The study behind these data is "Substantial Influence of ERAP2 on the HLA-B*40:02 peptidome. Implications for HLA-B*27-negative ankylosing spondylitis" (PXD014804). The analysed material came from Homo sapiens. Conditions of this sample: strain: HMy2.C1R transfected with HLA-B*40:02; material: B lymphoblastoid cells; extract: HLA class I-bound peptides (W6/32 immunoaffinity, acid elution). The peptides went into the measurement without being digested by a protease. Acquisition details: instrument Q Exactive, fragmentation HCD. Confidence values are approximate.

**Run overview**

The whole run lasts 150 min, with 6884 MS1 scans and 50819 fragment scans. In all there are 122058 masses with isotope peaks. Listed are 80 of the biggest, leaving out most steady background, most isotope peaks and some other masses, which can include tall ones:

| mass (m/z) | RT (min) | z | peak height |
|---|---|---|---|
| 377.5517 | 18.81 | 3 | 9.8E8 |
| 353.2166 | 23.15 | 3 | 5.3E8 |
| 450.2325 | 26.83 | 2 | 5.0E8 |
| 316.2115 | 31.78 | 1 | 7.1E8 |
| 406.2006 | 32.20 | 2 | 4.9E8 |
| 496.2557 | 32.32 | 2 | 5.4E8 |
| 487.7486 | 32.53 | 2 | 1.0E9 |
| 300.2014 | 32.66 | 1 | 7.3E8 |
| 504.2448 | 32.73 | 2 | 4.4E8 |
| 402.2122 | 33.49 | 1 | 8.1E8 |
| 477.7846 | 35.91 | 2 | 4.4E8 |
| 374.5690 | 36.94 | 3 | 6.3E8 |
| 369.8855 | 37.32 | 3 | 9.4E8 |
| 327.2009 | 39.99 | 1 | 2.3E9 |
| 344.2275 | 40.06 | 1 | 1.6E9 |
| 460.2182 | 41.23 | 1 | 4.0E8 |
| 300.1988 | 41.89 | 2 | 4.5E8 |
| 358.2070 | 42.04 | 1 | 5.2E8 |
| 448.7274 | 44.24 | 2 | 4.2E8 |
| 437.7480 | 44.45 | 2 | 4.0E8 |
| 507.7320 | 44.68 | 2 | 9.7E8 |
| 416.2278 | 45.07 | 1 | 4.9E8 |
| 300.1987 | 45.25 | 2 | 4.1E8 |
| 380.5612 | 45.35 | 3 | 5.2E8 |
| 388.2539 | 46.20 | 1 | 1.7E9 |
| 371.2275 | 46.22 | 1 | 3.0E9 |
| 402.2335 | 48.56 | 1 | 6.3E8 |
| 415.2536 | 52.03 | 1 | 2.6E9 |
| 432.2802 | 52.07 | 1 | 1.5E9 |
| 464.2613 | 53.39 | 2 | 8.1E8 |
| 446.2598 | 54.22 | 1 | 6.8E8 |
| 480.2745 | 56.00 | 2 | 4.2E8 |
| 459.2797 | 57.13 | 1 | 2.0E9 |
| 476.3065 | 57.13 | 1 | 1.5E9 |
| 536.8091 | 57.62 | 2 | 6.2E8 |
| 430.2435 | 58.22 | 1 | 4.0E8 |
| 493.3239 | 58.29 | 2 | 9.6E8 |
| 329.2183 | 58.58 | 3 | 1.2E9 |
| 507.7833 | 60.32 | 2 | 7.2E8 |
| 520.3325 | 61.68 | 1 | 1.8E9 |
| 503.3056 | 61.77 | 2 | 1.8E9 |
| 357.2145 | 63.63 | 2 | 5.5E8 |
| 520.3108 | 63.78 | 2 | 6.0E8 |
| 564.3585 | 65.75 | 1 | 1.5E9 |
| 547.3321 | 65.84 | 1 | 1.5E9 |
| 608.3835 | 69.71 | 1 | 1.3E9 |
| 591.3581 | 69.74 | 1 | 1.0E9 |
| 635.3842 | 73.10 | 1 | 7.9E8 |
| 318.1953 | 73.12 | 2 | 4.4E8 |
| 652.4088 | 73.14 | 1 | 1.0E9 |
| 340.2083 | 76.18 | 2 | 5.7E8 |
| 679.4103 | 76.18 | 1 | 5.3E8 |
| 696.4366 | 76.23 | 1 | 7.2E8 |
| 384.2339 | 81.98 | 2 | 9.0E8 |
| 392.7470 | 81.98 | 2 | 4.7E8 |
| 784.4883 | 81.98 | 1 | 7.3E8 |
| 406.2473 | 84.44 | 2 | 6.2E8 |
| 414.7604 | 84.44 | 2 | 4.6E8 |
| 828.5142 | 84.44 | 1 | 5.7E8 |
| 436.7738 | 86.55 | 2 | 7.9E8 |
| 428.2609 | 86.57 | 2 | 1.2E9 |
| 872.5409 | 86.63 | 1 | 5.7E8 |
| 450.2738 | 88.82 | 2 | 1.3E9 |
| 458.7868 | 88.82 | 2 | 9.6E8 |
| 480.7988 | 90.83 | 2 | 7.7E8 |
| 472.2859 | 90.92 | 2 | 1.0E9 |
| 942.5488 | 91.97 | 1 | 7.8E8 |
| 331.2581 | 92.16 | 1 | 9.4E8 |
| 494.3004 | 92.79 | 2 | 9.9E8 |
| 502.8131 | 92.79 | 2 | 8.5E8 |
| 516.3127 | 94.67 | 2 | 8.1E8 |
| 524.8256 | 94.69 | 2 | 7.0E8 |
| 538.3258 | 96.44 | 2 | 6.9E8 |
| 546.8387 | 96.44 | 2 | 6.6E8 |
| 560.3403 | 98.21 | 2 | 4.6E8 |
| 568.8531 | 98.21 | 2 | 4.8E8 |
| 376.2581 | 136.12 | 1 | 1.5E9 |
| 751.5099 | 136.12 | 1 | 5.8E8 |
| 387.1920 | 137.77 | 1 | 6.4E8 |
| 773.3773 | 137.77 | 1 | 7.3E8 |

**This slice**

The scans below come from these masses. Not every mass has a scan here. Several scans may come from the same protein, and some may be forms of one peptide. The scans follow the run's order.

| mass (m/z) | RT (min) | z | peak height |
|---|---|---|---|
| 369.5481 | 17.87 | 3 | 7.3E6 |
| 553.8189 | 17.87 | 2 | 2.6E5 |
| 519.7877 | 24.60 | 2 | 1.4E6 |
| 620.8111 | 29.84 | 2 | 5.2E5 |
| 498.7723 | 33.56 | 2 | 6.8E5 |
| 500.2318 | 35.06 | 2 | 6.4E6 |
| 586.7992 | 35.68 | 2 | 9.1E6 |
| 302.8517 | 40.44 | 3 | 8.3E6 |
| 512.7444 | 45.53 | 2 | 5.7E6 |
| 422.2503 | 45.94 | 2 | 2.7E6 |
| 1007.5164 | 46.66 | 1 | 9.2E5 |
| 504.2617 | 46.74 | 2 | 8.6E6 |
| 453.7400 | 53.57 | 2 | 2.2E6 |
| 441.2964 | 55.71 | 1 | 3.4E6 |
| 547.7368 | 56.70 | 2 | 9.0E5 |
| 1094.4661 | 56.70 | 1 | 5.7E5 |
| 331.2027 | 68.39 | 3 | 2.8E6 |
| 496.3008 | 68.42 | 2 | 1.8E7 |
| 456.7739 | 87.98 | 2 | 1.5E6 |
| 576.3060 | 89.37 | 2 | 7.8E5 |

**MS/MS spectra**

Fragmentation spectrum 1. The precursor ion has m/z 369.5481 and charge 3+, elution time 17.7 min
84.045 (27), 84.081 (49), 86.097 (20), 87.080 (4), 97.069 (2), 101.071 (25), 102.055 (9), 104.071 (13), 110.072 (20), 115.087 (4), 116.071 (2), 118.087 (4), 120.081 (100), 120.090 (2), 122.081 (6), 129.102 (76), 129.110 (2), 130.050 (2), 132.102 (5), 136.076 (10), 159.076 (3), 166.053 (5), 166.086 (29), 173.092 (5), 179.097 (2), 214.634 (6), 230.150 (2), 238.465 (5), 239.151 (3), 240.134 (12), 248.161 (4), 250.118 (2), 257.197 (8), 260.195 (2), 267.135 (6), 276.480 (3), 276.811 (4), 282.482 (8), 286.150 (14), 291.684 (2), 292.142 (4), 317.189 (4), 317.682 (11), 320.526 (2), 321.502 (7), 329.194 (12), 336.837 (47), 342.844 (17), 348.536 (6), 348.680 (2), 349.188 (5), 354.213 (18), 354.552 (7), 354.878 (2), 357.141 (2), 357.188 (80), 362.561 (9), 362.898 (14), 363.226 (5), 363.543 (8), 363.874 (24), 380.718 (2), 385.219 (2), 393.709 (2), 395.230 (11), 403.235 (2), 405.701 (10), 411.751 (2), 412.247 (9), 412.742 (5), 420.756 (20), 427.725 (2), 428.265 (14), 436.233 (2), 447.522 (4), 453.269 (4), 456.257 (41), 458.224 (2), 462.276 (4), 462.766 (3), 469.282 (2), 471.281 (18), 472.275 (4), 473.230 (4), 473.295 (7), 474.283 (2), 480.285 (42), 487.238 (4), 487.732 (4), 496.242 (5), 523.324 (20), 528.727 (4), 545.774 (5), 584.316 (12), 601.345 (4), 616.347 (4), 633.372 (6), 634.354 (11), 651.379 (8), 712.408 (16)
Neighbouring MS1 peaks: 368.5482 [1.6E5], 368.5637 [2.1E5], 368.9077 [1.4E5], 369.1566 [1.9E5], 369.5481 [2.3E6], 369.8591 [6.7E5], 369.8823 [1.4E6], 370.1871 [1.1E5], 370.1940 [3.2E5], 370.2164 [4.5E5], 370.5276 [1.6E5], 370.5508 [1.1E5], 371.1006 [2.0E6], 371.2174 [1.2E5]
Identified fragments:
mz,ion
166.086,y1
267.135,y2
395.230,y3
523.324,y4
651.379,y5
286.150,b2
357.188,b3
179.097,b3²⁺
456.257,b4
584.316,b5
712.408,b6
420.756,b7²⁺
471.281,b8²⁺
633.372,y5-H2O
634.354,y5-NH3
317.189,y5-H2O²⁺
317.682,y5-NH3²⁺
411.751,b7-H2O²⁺
412.247,b7-NH3²⁺
462.276,b8-H2O²⁺
462.766,b8-NH3²⁺
329.194,a3
363.543,p-H2O³⁺
363.874,p-NH3³⁺
230.150,internal-KT
257.197,internal-KK
84.045,imm(E-H2O)
84.081,imm(K-NH3)
101.071,imm(Q)
102.055,imm(E)
120.081,imm(F)
ID: REAVQKKTF - confident, 99%

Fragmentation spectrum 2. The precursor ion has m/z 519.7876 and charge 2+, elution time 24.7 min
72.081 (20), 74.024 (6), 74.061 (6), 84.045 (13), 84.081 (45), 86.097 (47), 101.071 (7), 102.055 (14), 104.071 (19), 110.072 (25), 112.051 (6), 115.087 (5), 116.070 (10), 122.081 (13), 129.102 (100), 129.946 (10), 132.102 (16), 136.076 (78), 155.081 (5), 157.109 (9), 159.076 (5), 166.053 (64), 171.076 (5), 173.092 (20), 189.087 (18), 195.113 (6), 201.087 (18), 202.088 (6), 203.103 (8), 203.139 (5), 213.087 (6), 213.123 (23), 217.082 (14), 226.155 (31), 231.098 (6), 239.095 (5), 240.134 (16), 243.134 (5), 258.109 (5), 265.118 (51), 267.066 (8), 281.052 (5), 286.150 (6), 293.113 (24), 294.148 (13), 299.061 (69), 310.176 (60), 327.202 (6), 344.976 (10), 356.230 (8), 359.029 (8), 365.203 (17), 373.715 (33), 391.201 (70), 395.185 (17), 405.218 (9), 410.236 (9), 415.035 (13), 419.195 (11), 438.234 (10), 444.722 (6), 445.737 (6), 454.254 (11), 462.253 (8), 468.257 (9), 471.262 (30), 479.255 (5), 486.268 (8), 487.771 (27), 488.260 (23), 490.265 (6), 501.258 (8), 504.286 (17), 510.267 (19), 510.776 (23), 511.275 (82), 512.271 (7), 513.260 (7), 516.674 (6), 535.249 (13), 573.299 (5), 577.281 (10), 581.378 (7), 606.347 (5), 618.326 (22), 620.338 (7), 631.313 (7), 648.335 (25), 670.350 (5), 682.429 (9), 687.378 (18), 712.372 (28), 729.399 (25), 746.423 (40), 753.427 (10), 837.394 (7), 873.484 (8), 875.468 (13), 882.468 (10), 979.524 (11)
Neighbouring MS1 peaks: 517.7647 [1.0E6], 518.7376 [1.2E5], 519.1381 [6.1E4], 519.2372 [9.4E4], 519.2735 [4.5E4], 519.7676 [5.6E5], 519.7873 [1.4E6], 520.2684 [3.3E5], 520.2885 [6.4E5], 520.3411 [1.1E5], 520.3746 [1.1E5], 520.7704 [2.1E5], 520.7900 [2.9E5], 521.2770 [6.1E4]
Identified fragments:
mz,ion
116.070,y1
213.123,y2
310.176,y3
753.427,y7
882.468,y8
286.150,b2
486.268,b4
573.299,b5
729.399,b6
365.203,b6²⁺
462.253,b8²⁺
195.113,y2-H2O
468.257,b4-H2O
712.372,b6-NH3
405.218,b7-NH3²⁺
511.275,p-NH3²⁺
84.045,imm(E-H2O)
86.097,imm(L/I)
102.055,imm(E)
ID: RESISRPPP - confident, 99%

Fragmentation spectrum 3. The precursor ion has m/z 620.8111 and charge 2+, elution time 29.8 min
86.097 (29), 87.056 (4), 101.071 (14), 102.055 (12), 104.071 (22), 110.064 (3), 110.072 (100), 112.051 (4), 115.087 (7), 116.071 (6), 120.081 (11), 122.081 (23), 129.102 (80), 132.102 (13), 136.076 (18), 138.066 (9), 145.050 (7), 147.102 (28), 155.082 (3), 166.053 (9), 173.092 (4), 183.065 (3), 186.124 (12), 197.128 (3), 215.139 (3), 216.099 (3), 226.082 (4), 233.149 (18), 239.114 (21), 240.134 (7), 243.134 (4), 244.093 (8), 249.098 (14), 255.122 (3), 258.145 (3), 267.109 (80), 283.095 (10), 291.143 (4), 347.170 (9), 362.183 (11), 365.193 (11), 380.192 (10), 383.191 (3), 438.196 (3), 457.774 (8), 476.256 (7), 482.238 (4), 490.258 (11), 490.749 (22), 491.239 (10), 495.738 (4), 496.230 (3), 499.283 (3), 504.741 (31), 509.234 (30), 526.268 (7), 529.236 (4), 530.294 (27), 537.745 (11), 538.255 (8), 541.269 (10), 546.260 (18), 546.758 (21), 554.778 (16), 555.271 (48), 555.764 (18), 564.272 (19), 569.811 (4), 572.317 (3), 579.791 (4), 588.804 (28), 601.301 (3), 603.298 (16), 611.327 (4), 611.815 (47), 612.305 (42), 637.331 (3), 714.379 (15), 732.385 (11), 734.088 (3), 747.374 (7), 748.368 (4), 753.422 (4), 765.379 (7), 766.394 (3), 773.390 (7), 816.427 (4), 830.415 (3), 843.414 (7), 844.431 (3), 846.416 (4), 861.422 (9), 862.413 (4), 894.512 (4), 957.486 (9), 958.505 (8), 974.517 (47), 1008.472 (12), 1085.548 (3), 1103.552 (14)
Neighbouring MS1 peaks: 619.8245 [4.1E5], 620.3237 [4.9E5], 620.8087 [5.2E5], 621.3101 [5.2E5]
Identified fragments:
mz,ion
132.102,y1
233.149,y2
732.385,y6
861.422,y7
974.517,y8
1103.552,y9
267.109,b2
380.192,b3
509.234,b4
637.331,b5
765.379,b6
383.191,b6²⁺
1008.472,b8
504.741,b8²⁺
555.271,b9²⁺
215.139,y2-H2O
714.379,y6-H2O
843.414,y7-H2O
957.486,y8-NH3
1085.548,y9-H2O
249.098,b2-H2O
362.183,b3-H2O
747.374,b6-H2O
748.368,b6-NH3
862.413,b7-NH3
495.738,b8-H2O²⁺
496.230,b8-NH3²⁺
546.260,b9-H2O²⁺
546.758,b9-NH3²⁺
239.114,a2
611.815,p-H2O²⁺
612.305,p-NH3²⁺
216.099,internal-NE-CO
226.082,internal-NE-H2O
240.134,internal-EK-H2O
243.134,internal-EL
244.093,internal-NE
258.145,internal-EK
499.283,internal-LEKQ
86.097,imm(L/I)
87.056,imm(N)
101.071,imm(Q)
102.055,imm(E)
110.072,imm(H)
ID: HELEKQNETL - confident, 99%

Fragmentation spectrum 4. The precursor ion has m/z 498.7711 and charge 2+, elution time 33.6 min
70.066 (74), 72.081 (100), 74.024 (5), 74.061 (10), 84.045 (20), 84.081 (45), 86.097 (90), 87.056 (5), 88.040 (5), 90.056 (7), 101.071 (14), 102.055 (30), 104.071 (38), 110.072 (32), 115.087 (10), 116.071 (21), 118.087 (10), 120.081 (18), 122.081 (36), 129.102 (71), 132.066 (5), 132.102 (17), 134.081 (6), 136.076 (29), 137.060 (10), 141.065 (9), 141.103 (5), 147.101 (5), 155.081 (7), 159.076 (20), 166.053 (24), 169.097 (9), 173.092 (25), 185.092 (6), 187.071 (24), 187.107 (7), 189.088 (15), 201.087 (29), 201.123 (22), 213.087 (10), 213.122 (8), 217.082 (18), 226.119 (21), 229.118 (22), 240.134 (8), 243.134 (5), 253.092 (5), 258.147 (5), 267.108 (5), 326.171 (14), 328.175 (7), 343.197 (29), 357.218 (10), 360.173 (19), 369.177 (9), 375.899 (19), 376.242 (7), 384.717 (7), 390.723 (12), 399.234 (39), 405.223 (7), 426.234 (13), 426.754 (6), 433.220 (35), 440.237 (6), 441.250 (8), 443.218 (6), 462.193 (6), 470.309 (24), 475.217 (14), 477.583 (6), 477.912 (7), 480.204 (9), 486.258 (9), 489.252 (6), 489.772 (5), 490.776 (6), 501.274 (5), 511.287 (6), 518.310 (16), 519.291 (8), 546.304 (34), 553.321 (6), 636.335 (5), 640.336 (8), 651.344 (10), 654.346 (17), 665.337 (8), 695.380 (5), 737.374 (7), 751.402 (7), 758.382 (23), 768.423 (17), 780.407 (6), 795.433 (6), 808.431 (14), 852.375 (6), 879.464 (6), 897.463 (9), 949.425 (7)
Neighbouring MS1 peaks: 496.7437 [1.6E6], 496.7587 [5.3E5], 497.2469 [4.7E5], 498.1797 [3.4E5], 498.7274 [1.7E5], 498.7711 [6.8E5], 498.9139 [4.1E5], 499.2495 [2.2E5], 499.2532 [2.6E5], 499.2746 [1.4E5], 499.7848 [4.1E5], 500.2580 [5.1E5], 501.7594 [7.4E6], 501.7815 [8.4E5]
Identified fragments:
mz,ion
118.087,y1
343.197,y3
511.287,y5
640.336,y6
768.423,y7
384.717,y7²⁺
897.463,y8
229.118,b2
357.218,b3
486.258,b4
654.346,b6
751.402,b7
879.464,b8
440.237,b8²⁺
326.171,y3-NH3
636.335,b6-H2O
201.123,a2
489.772,p-H2O²⁺
426.234,internal-KEPA
70.066,imm(P)
72.081,imm(V)
84.045,imm(E-H2O)
84.081,imm(K-NH3)
101.071,imm(Q)
102.055,imm(E)
ID: VEKEPAPQV - confident, 99%
Likely interfering peptide: REFIPDEKKDAM(+15.99) (3+), giving y1 166.053, b3 433.220, b4 546.304, b6 758.382, y7 852.375

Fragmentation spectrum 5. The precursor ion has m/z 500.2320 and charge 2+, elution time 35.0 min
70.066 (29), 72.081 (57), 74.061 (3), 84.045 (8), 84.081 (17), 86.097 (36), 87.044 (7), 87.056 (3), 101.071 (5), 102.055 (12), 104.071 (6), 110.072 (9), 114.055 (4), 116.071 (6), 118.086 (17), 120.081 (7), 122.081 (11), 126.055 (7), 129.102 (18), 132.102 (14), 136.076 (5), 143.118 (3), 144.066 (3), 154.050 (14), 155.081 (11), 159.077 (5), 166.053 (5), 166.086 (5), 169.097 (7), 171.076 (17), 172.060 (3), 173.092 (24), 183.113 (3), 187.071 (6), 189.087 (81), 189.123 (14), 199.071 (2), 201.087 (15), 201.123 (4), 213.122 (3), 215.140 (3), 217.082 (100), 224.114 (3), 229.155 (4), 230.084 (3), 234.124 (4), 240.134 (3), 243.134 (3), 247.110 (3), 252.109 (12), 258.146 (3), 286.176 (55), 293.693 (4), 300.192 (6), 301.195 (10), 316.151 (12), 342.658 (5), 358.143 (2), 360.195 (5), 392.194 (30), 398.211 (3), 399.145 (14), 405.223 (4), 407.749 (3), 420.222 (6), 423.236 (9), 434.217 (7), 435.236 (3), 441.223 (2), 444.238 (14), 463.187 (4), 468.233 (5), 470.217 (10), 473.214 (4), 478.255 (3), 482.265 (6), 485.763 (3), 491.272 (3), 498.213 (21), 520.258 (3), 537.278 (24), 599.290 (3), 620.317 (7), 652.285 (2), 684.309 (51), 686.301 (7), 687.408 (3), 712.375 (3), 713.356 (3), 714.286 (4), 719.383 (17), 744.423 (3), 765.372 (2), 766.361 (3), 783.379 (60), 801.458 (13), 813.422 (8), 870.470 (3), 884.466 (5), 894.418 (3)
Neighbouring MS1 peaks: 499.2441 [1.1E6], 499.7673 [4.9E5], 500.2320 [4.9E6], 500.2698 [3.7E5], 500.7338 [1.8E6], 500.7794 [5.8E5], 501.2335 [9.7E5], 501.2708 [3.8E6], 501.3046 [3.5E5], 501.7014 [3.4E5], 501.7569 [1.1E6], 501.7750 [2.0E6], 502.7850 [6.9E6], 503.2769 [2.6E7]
Identified fragments:
mz,ion
132.102,y1
189.123,y2
286.176,y3
423.236,y4
537.278,y5
684.309,y6
342.658,y6²⁺
783.379,y7
392.194,y7²⁺
217.082,b2
316.151,b3
463.187,b4
714.286,b6
405.223,y4-H2O
620.317,y6-CH4SO
719.383,y7-CH4SO
766.361,y7-NH3
360.195,y7-CH4SO²⁺
894.418,y8-H2O
199.071,b2-H2O
189.087,a2
468.233,p-CH4SO²⁺
155.081,internal-PG
224.114,internal-NH-CO
247.110,internal-VM(+15.99)
252.109,internal-NH
399.145,internal-M(+15.99)NH
498.213,internal-VM(+15.99)NH
70.066,imm(P)
72.081,imm(V)
84.045,imm(E-H2O)
86.097,imm(L/I)
87.056,imm(N)
102.055,imm(E)
110.072,imm(H)
ID: SEVM(+15.99)NHPGL - confident, 99%

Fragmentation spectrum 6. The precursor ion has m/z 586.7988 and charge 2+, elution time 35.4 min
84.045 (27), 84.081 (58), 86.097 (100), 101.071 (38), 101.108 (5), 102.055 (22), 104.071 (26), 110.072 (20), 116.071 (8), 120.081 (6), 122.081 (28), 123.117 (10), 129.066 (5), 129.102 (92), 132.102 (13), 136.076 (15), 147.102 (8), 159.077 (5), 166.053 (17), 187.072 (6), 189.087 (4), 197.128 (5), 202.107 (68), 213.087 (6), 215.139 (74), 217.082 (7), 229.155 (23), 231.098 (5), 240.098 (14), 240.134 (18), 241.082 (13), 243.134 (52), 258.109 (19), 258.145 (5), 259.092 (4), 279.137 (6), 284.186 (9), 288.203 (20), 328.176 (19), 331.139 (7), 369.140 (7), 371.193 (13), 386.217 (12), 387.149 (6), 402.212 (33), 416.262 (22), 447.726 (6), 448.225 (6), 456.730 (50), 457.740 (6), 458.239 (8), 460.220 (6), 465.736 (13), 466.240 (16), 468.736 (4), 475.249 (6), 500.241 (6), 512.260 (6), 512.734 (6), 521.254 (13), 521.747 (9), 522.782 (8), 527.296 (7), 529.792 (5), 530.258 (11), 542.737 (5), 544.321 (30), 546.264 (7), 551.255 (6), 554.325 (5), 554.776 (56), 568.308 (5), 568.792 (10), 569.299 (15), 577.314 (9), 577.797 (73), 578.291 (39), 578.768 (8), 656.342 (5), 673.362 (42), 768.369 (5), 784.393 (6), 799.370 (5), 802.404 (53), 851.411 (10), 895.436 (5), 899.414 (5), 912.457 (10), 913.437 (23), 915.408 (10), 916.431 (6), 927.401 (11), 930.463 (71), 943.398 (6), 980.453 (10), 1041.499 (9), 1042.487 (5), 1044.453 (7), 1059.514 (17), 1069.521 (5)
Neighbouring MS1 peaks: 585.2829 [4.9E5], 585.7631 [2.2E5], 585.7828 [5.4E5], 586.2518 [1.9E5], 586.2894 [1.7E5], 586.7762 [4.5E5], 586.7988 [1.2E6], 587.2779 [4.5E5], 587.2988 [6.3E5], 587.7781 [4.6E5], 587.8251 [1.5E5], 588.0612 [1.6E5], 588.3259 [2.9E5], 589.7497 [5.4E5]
Identified fragments:
mz,ion
132.102,y1
288.203,y2
416.262,y3
544.321,y4
673.362,y5
802.404,y6
930.463,y7
465.736,y7²⁺
1059.514,y8
530.258,y8²⁺
243.134,b2
371.193,b3
500.241,b4
1041.499,b8
521.254,b8²⁺
527.296,y4-NH3
656.342,y5-NH3
328.176,y5-H2O²⁺
784.393,y6-H2O
912.457,y7-H2O
913.437,y7-NH3
456.730,y7-H2O²⁺
1042.487,y8-NH3
521.747,y8-NH3²⁺
512.734,b8-NH3²⁺
215.139,a2
577.797,p-H2O²⁺
578.291,p-NH3²⁺
231.098,internal-EE-CO
240.098,internal-EQ-H2O
241.082,internal-EE-H2O
258.109,internal-EQ
259.092,internal-EE
369.140,internal-EQE-H2O
387.149,internal-EQE
84.045,imm(E-H2O)
86.097,imm(L/I)
101.071,imm(Q)
102.055,imm(E)
ID: LEQEEQQRL - confident, 99%

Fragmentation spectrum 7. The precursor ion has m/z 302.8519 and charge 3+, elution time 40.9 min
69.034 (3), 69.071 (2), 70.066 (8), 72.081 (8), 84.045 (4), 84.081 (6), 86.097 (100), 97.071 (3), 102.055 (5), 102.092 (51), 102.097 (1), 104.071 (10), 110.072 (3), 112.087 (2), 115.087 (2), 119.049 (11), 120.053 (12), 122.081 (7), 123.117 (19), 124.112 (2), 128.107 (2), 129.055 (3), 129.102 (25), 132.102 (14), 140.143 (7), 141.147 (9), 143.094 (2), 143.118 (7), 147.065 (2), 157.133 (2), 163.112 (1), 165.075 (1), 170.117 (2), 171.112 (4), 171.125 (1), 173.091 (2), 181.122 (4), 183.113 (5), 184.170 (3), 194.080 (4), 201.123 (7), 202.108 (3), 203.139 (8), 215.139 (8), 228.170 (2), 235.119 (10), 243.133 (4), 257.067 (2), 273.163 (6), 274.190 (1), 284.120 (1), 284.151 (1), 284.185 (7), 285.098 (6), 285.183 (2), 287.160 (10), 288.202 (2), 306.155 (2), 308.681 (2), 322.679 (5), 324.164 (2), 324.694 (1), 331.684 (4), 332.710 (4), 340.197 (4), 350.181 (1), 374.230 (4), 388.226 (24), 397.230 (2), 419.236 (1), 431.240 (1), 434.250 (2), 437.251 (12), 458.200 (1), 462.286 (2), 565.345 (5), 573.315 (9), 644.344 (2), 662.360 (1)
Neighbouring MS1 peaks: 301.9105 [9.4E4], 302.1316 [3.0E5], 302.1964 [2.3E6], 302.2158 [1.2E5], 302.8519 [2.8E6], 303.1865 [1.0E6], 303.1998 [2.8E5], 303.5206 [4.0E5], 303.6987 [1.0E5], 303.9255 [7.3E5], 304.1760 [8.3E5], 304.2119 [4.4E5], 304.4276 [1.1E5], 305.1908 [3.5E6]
Identified fragments:
mz,ion
132.102,y1
203.139,y2
340.197,y3
437.251,y4
565.345,y5
332.710,y6²⁺
397.230,y7²⁺
243.133,b2
388.226,b7²⁺
215.139,a2
306.155,internal-PHA
434.250,internal-KPHA
70.066,imm(P)
72.081,imm(V)
84.045,imm(E-H2O)
84.081,imm(K-NH3)
86.097,imm(L/I)
102.055,imm(E)
110.072,imm(H)
ID: LEVKPHAL - confident, 99%

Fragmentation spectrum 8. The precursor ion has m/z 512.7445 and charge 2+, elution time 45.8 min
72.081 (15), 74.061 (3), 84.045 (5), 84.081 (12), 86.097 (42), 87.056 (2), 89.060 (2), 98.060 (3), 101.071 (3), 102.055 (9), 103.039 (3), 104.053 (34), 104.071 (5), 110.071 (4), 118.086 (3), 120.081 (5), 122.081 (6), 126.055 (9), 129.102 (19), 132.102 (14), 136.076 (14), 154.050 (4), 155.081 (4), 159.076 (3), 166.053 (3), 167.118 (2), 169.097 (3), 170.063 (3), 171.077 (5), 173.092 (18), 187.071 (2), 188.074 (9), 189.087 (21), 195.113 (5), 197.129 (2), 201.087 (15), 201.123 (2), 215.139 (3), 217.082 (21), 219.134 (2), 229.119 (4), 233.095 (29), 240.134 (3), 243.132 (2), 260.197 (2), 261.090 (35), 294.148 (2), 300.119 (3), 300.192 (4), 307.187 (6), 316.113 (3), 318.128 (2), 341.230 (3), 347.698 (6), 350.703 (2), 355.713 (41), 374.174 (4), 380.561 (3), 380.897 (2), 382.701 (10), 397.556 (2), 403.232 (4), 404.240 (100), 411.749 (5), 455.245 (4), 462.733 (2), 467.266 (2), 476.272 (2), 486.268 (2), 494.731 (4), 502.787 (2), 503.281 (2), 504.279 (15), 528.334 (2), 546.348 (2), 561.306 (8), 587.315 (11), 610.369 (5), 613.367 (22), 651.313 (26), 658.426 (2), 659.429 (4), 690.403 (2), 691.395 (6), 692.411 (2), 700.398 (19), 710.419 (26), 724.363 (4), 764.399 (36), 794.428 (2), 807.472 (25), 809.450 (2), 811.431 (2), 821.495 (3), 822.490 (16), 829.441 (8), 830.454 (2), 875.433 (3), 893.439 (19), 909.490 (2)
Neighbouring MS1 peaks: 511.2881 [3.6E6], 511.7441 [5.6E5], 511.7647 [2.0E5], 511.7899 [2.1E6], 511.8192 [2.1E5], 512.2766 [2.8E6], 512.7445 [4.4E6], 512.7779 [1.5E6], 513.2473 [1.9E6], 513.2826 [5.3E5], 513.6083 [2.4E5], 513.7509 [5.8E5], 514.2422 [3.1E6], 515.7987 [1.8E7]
Identified fragments:
mz,ion
118.086,y1
403.232,y3
504.279,y4
651.313,y5
764.399,y6
382.701,y6²⁺
893.439,y7
261.090,b2
374.174,b3
229.119,y2-H2O
486.268,y4-H2O
587.315,y5-CH4SO
700.398,y6-CH4SO
350.703,y6-CH4SO²⁺
829.441,y7-CH4SO
875.433,y7-H2O
233.095,a2
72.081,imm(V)
74.061,imm(T)
84.045,imm(E-H2O)
86.097,imm(L/I)
102.055,imm(E)
104.053,imm(M)
ID: MEIM(+15.99)TREV - confident, 99%

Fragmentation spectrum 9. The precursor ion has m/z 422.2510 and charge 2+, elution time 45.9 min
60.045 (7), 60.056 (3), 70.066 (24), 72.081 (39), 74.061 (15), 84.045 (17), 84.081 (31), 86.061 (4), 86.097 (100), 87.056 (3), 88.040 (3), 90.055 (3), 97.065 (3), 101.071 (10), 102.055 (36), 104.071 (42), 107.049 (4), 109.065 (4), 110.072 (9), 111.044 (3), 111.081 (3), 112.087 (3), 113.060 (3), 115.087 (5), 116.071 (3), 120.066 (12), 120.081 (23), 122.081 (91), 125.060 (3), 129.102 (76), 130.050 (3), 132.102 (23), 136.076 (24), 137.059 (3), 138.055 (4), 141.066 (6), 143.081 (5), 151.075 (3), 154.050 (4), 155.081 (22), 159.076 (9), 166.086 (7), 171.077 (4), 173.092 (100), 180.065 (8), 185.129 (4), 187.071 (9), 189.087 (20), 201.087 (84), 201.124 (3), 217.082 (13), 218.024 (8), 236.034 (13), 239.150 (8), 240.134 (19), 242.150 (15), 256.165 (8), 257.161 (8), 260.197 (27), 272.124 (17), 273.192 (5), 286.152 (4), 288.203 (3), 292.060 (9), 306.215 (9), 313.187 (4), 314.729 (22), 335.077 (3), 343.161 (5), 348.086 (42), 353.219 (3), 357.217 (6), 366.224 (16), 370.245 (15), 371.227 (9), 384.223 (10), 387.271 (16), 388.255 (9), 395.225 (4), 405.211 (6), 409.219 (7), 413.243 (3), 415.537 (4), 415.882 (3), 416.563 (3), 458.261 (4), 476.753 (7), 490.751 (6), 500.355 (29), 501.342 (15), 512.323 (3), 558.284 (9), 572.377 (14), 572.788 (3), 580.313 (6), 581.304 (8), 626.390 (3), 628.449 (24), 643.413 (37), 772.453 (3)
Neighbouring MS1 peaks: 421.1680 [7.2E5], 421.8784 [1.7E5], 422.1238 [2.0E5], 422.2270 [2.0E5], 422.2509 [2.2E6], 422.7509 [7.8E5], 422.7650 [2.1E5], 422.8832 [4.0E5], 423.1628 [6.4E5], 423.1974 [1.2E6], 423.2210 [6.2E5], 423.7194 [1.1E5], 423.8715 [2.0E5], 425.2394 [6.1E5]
Identified fragments:
mz,ion
132.102,y1
260.197,y2
388.255,y3
501.342,y4
572.377,y5
643.413,y6
772.453,y7
201.087,b2
272.124,b3
343.161,b4
370.245,y3-H2O
371.227,y3-NH3
626.390,y6-NH3
173.092,a2
413.243,p-H2O²⁺
256.165,internal-AAL
313.187,internal-ALQ
384.223,internal-AALQ
84.045,imm(E-H2O)
84.081,imm(K-NH3)
86.097,imm(L/I)
101.071,imm(Q)
102.055,imm(E)
ID: AEAALQKL - confident, 99%

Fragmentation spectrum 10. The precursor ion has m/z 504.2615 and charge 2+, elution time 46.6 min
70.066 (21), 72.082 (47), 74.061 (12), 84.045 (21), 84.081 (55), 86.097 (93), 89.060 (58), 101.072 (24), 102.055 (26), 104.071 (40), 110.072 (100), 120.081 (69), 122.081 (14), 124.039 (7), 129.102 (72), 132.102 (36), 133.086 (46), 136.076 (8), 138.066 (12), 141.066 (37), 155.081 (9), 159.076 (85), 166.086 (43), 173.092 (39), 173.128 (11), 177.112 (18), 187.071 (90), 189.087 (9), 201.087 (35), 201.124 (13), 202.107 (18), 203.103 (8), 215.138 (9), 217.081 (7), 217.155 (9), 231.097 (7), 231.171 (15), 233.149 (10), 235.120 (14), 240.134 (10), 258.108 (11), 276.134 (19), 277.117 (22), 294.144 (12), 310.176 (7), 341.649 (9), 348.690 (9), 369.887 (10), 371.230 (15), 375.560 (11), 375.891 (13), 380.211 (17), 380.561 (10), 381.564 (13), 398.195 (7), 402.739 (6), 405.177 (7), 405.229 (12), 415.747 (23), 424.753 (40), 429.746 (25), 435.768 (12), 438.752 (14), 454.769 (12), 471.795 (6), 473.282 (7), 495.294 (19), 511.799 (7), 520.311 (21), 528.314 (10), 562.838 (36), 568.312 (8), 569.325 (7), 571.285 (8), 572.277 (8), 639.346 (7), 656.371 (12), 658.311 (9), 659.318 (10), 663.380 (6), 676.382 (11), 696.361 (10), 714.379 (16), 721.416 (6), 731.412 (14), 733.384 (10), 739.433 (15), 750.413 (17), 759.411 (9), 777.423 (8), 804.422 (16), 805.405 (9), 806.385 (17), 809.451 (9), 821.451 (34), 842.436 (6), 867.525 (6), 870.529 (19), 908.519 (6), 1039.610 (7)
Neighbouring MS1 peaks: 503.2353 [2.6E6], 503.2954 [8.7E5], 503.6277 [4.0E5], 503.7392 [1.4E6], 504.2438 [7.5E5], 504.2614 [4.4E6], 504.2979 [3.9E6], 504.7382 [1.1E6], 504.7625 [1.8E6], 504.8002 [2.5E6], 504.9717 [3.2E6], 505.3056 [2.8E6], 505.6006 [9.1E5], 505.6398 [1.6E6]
Identified fragments:
mz,ion
166.086,y1
294.144,y2
663.380,y5
750.413,y6
821.451,y7
187.071,b2
258.108,b3
714.379,b7
842.436,b8
276.134,y2-H2O
277.117,y2-NH3
405.177,y3-NH3
733.384,y6-NH3
804.422,y7-NH3
568.312,b6-H2O
696.361,b7-H2O
348.690,b7-H2O²⁺
159.076,a2
84.045,imm(E-H2O)
84.081,imm(K-NH3)
86.097,imm(L/I)
101.072,imm(Q)
102.055,imm(E)
120.081,imm(F)
ID: GEASKLQQF - confident, 99%

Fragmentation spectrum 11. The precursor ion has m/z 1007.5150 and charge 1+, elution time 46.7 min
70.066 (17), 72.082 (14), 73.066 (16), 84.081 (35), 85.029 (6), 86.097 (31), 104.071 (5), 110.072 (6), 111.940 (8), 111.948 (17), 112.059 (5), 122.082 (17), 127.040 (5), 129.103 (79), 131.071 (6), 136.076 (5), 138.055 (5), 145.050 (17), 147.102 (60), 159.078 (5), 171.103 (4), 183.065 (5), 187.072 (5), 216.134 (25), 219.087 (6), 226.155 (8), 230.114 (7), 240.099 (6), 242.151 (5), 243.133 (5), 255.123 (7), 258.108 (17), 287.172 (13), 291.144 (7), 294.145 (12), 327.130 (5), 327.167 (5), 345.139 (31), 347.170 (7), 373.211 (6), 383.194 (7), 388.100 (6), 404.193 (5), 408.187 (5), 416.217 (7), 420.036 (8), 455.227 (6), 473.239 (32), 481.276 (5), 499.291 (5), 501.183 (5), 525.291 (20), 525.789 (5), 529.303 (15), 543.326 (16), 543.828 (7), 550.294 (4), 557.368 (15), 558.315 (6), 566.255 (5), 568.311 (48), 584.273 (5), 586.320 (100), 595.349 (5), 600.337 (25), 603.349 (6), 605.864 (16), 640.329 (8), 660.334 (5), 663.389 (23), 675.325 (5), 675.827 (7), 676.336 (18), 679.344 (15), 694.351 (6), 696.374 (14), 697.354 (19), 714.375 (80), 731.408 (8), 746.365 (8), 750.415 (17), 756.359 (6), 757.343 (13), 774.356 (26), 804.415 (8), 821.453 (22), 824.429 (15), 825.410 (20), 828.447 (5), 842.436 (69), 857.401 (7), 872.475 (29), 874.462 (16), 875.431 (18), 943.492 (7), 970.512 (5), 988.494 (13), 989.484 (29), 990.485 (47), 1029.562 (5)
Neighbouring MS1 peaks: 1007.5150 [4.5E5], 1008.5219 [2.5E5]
Same neutral mass as scan 10, at another charge and at about the same time. Shared peaks include scan 10's b2, b3, b7, b8, y2, y5, y6 and y7.
Identified fragments:
mz,ion
294.145,y2
663.389,y5
750.415,y6
821.453,y7
187.072,b2
258.108,b3
345.139,b4
473.239,b5
586.320,b6
714.375,b7
842.436,b8
404.193,y3-H2O
327.130,b4-H2O
455.227,b5-H2O
568.311,b6-H2O
696.374,b7-H2O
697.354,b7-NH3
824.429,b8-H2O
825.410,b8-NH3
159.078,a2
230.114,a3
990.485,p-NH3
216.134,internal-SK
242.151,internal-LQ
287.172,internal-ASK
416.217,internal-EASK
84.081,imm(K-NH3)
86.097,imm(L/I)
ID: GEASKLQQF - confident, 99%

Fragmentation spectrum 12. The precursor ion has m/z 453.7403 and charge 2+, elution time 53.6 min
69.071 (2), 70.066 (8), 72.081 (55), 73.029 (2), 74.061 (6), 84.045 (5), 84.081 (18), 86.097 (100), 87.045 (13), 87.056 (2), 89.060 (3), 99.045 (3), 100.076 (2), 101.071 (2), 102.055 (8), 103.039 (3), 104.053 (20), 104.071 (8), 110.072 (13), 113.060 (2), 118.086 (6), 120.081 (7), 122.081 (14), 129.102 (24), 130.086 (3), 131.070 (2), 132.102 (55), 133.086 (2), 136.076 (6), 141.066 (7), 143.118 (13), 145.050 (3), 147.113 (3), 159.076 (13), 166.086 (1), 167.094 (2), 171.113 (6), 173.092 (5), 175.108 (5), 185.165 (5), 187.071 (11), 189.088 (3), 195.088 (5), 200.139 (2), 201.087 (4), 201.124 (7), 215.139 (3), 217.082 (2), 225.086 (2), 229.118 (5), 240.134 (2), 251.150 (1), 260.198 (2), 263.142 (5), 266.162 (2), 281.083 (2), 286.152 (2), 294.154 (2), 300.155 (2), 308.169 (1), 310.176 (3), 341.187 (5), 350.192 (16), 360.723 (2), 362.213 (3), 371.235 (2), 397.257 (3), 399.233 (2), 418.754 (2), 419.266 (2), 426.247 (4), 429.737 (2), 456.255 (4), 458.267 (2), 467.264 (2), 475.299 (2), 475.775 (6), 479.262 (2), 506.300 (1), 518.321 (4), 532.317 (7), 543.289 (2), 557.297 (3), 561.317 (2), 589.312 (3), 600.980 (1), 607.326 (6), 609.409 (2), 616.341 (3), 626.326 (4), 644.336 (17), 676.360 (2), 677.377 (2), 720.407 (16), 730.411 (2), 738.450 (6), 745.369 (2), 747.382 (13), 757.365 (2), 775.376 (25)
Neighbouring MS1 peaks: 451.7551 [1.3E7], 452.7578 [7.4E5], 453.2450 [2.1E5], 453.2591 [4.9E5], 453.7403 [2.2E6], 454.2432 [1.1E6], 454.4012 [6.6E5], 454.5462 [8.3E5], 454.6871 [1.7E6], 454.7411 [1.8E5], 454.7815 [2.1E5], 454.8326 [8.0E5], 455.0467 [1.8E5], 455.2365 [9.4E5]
Identified fragments:
mz,ion
132.102,y1
263.142,y2
607.326,y5
720.407,y6
187.071,b2
300.155,b3
456.255,b4
644.336,b6
775.376,b7
589.312,y5-H2O
626.326,b6-H2O
757.365,b7-H2O
159.076,a2
616.341,a6
747.382,a7
189.088,internal-TS
399.233,internal-ELR
74.061,imm(T)
84.045,imm(E-H2O)
86.097,imm(L/I)
102.055,imm(E)
104.053,imm(M)
ID: GELRTSML - confident, 99%

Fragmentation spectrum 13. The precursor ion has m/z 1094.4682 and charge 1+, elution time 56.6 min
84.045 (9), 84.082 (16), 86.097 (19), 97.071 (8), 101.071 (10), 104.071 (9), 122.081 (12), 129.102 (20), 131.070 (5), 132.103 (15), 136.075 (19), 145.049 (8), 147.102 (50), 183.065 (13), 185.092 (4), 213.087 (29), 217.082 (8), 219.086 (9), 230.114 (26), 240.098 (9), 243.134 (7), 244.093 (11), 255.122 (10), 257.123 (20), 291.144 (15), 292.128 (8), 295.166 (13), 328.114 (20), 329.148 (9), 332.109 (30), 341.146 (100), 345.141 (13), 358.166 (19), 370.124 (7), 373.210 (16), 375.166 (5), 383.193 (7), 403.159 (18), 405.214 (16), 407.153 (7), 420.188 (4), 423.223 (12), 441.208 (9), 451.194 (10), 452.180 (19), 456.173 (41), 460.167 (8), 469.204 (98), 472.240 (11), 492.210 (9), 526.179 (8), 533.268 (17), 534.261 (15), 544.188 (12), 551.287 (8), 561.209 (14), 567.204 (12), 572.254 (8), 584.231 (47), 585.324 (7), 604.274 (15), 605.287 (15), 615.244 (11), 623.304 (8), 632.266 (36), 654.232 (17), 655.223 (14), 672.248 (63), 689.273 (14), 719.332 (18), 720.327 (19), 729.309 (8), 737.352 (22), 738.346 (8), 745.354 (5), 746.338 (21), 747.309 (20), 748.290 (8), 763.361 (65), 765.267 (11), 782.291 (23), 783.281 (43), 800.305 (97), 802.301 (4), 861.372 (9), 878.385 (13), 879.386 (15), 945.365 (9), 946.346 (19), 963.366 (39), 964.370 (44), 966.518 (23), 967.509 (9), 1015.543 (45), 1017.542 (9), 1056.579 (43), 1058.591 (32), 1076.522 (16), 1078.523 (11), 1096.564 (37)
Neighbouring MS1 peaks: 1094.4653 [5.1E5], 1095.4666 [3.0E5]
Identified fragments:
mz,ion
132.103,y1
295.166,y2
423.223,y3
551.287,y4
763.361,y6
878.385,y7
217.082,b2
332.109,b3
544.188,b5
672.248,b6
800.305,b7
963.366,b8
405.214,y3-H2O
533.268,y4-H2O
534.261,y4-NH3
745.354,y6-H2O
746.338,y6-NH3
526.179,b5-H2O
654.232,b6-H2O
655.223,b6-NH3
782.291,b7-H2O
783.281,b7-NH3
945.365,b8-H2O
946.346,b8-NH3
328.114,internal-DPD
341.146,internal-PDQ
420.188,internal-QQY
456.173,internal-DPDQ
469.204,internal-PDQQ
632.266,internal-PDQQY
84.045,imm(E-H2O)
86.097,imm(L/I)
101.071,imm(Q)
136.075,imm(Y)
964.370,b8+i
ID: SEDPDQQYL - confident, 99%

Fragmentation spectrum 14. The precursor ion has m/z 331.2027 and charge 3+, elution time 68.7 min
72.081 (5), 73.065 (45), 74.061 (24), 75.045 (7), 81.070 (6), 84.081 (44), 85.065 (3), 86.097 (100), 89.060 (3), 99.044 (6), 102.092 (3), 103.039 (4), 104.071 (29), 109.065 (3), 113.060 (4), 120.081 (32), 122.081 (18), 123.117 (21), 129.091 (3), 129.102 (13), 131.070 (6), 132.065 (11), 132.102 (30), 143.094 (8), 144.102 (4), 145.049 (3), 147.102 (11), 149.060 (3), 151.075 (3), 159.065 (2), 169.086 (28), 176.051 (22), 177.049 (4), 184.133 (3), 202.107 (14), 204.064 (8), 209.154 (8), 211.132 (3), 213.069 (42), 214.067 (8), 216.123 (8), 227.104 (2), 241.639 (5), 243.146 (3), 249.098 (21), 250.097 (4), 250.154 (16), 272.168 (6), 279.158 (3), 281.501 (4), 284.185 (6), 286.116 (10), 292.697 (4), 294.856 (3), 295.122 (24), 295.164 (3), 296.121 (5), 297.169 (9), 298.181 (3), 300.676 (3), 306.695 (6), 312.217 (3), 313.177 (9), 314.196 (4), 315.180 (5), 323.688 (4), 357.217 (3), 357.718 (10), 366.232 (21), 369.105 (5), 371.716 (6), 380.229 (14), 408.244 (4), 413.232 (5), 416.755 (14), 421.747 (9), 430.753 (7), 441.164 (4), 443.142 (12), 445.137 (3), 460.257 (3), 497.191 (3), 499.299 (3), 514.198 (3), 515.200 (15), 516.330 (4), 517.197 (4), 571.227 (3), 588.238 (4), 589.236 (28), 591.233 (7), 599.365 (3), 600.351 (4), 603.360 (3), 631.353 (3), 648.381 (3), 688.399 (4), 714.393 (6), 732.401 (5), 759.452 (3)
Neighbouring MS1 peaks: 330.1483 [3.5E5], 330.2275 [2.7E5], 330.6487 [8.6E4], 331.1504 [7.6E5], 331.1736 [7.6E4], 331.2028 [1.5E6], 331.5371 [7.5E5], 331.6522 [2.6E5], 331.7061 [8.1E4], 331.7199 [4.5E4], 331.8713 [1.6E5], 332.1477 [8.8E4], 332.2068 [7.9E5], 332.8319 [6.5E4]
Identified fragments:
mz,ion
132.102,y1
499.299,b4
250.154,b4²⁺
306.695,b5²⁺
759.452,b6
380.229,b6²⁺
430.753,b7²⁺
227.104,b2-NH3
241.639,b4-NH3²⁺
298.181,b5-NH3²⁺
371.716,b6-NH3²⁺
421.747,b7-H2O²⁺
516.330,internal-VRIF
72.081,imm(V)
74.061,imm(T)
84.081,imm(K-NH3)
86.097,imm(L/I)
120.081,imm(F)
ID: KDVRIFTL - probable, 90%

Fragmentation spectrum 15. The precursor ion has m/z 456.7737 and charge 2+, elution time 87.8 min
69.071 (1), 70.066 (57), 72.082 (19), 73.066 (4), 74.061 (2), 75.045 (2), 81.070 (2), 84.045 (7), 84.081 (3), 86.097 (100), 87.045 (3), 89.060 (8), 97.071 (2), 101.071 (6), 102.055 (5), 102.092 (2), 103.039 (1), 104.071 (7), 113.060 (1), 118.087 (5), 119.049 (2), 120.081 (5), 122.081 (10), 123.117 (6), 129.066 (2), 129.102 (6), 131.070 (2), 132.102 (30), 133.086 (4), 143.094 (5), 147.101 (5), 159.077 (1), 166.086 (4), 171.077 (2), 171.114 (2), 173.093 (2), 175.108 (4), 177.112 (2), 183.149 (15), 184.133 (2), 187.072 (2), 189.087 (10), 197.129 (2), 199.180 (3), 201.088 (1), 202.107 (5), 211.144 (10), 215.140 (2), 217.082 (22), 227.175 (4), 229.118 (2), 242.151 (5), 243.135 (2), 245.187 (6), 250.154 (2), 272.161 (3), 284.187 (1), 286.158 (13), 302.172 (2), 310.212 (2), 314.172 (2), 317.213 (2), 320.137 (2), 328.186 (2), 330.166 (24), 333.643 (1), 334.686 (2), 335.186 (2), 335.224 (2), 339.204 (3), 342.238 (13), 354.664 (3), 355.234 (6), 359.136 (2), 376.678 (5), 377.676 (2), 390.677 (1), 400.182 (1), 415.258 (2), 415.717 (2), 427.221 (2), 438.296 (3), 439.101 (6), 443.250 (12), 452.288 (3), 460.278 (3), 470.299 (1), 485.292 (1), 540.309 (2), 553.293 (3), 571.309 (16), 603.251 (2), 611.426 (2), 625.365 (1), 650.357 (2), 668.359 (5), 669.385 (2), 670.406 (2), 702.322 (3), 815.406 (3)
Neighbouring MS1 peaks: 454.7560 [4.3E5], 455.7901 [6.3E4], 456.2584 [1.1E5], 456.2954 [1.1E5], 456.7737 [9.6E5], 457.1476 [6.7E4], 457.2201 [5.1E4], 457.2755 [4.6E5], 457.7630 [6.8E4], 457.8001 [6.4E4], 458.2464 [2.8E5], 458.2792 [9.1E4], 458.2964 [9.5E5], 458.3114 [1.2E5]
Identified fragments:
mz,ion
132.102,y1
245.187,y2
342.238,y3
470.299,y4
217.082,b2
330.166,b3
443.250,b4
571.309,b5
668.359,b6
227.175,y2-H2O
452.288,y4-H2O
553.293,b5-H2O
650.357,b6-H2O
189.087,a2
302.172,a3
415.258,a4
183.149,internal-PL-CO
211.144,internal-PL
215.140,internal-EI-CO
242.151,internal-IQ
243.135,internal-EI
339.204,internal-IQP
355.234,internal-IIQ
70.066,imm(P)
84.045,imm(E-H2O)
86.097,imm(L/I)
101.071,imm(Q)
102.055,imm(E)
ID: SEIIQPLL - confident, 99%

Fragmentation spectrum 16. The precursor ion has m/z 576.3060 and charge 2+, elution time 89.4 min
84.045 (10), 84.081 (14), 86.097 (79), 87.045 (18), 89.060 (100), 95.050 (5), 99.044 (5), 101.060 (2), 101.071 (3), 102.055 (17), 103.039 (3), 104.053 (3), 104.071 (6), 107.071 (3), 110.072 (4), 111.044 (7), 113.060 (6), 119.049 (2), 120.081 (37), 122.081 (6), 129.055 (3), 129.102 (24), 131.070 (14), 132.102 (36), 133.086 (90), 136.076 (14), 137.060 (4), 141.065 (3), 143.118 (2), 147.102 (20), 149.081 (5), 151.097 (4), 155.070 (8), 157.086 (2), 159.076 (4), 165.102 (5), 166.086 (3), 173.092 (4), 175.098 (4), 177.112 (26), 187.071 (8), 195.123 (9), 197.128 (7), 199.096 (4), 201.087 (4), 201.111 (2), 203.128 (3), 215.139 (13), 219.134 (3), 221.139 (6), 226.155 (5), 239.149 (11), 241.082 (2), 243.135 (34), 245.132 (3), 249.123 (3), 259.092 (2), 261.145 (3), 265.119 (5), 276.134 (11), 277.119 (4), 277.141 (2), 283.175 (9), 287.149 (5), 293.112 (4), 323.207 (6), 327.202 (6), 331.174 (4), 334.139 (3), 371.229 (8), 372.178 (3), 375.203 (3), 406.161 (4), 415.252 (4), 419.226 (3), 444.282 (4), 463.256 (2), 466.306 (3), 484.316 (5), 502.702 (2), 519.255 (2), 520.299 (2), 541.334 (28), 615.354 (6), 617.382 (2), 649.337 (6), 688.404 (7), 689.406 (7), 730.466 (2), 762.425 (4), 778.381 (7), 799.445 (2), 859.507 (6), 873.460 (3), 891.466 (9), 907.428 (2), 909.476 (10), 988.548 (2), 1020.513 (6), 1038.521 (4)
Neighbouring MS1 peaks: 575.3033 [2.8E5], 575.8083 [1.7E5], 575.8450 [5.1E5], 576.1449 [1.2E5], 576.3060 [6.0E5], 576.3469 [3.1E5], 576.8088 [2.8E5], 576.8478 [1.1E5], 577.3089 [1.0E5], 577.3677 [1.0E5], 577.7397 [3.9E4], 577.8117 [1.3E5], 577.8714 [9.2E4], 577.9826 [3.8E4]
Identified fragments:
mz,ion
132.102,y1
261.145,y2
909.476,y7
1038.521,y8
243.135,b2
371.229,b3
484.316,b4
615.354,b5
762.425,b6
891.466,b7
1020.513,b8
372.178,y3-H2O
466.306,b4-H2O
873.460,b7-H2O
215.139,a2
406.161,internal-FEE
520.299,internal-KLMF
84.045,imm(E-H2O)
84.081,imm(K-NH3)
86.097,imm(L/I)
102.055,imm(E)
104.053,imm(M)
120.081,imm(F)
ID: LEKLMFEEL - confident, 99%

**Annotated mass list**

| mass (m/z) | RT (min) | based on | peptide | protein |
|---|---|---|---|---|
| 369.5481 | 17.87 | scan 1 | REAVQKKTF | SPTBN1 (or a close relative) |
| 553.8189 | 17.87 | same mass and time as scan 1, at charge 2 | REAVQKKTF | SPTBN1 (or a close relative) |
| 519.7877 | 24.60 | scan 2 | RESISRPPP | SCAF8 |
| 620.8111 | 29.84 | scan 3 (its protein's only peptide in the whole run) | HELEKQNETL | RPGRIP1L (rests on one peptide) |
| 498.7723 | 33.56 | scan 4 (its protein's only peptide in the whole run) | VEKEPAPQV | RAD54L2 (rests on one peptide) |
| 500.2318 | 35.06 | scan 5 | SEVM(+15.99)NHPGL | UBR4 |
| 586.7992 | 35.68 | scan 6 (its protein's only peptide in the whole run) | LEQEEQQRL | TIMM50 (rests on one peptide) |
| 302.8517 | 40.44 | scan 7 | LEVKPHAL | RPL7L1 |
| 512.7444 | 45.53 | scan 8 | MEIM(+15.99)TREV | RPS3A |
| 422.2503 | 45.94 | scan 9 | AEAALQKL | WDR35 |
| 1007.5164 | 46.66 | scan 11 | GEASKLQQF | SPTBN1 |
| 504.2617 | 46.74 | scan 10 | GEASKLQQF | SPTBN1 |
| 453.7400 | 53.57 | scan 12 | GELRTSML | VPS35 |
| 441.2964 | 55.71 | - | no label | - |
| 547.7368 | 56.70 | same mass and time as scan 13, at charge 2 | SEDPDQQYL | VPS35 |
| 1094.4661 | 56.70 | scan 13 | SEDPDQQYL | VPS35 |
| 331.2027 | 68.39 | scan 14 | KDVRIFTL | SEH1L |
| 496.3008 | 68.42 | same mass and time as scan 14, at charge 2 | KDVRIFTL | SEH1L |
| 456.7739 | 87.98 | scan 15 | SEIIQPLL | SCAF8 |
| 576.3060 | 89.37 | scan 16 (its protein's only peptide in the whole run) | LEKLMFEEL | RTCB (rests on one peptide) |

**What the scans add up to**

- Scans 1, 10 and 11: 2 peptides of Spectrin beta chain, non-erythrocytic 1 (SPTBN1, Q01082). These scans cover residues 52-60 and 1059-1067 of its 2364 residues. 1 of the peptides could also come from a close relative.
- Scans 2 and 15: 2 peptides of SR-related and CTD-associated factor 8 (SCAF8, Q9UPN6). These scans cover residues 125-132 and 1024-1032 of its 1271 residues.
- Scans 12 and 13: 2 peptides of Vacuolar protein sorting-associated protein 35 (VPS35, Q96QK1). These scans cover residues 51-58 and 500-508 of its 796 residues.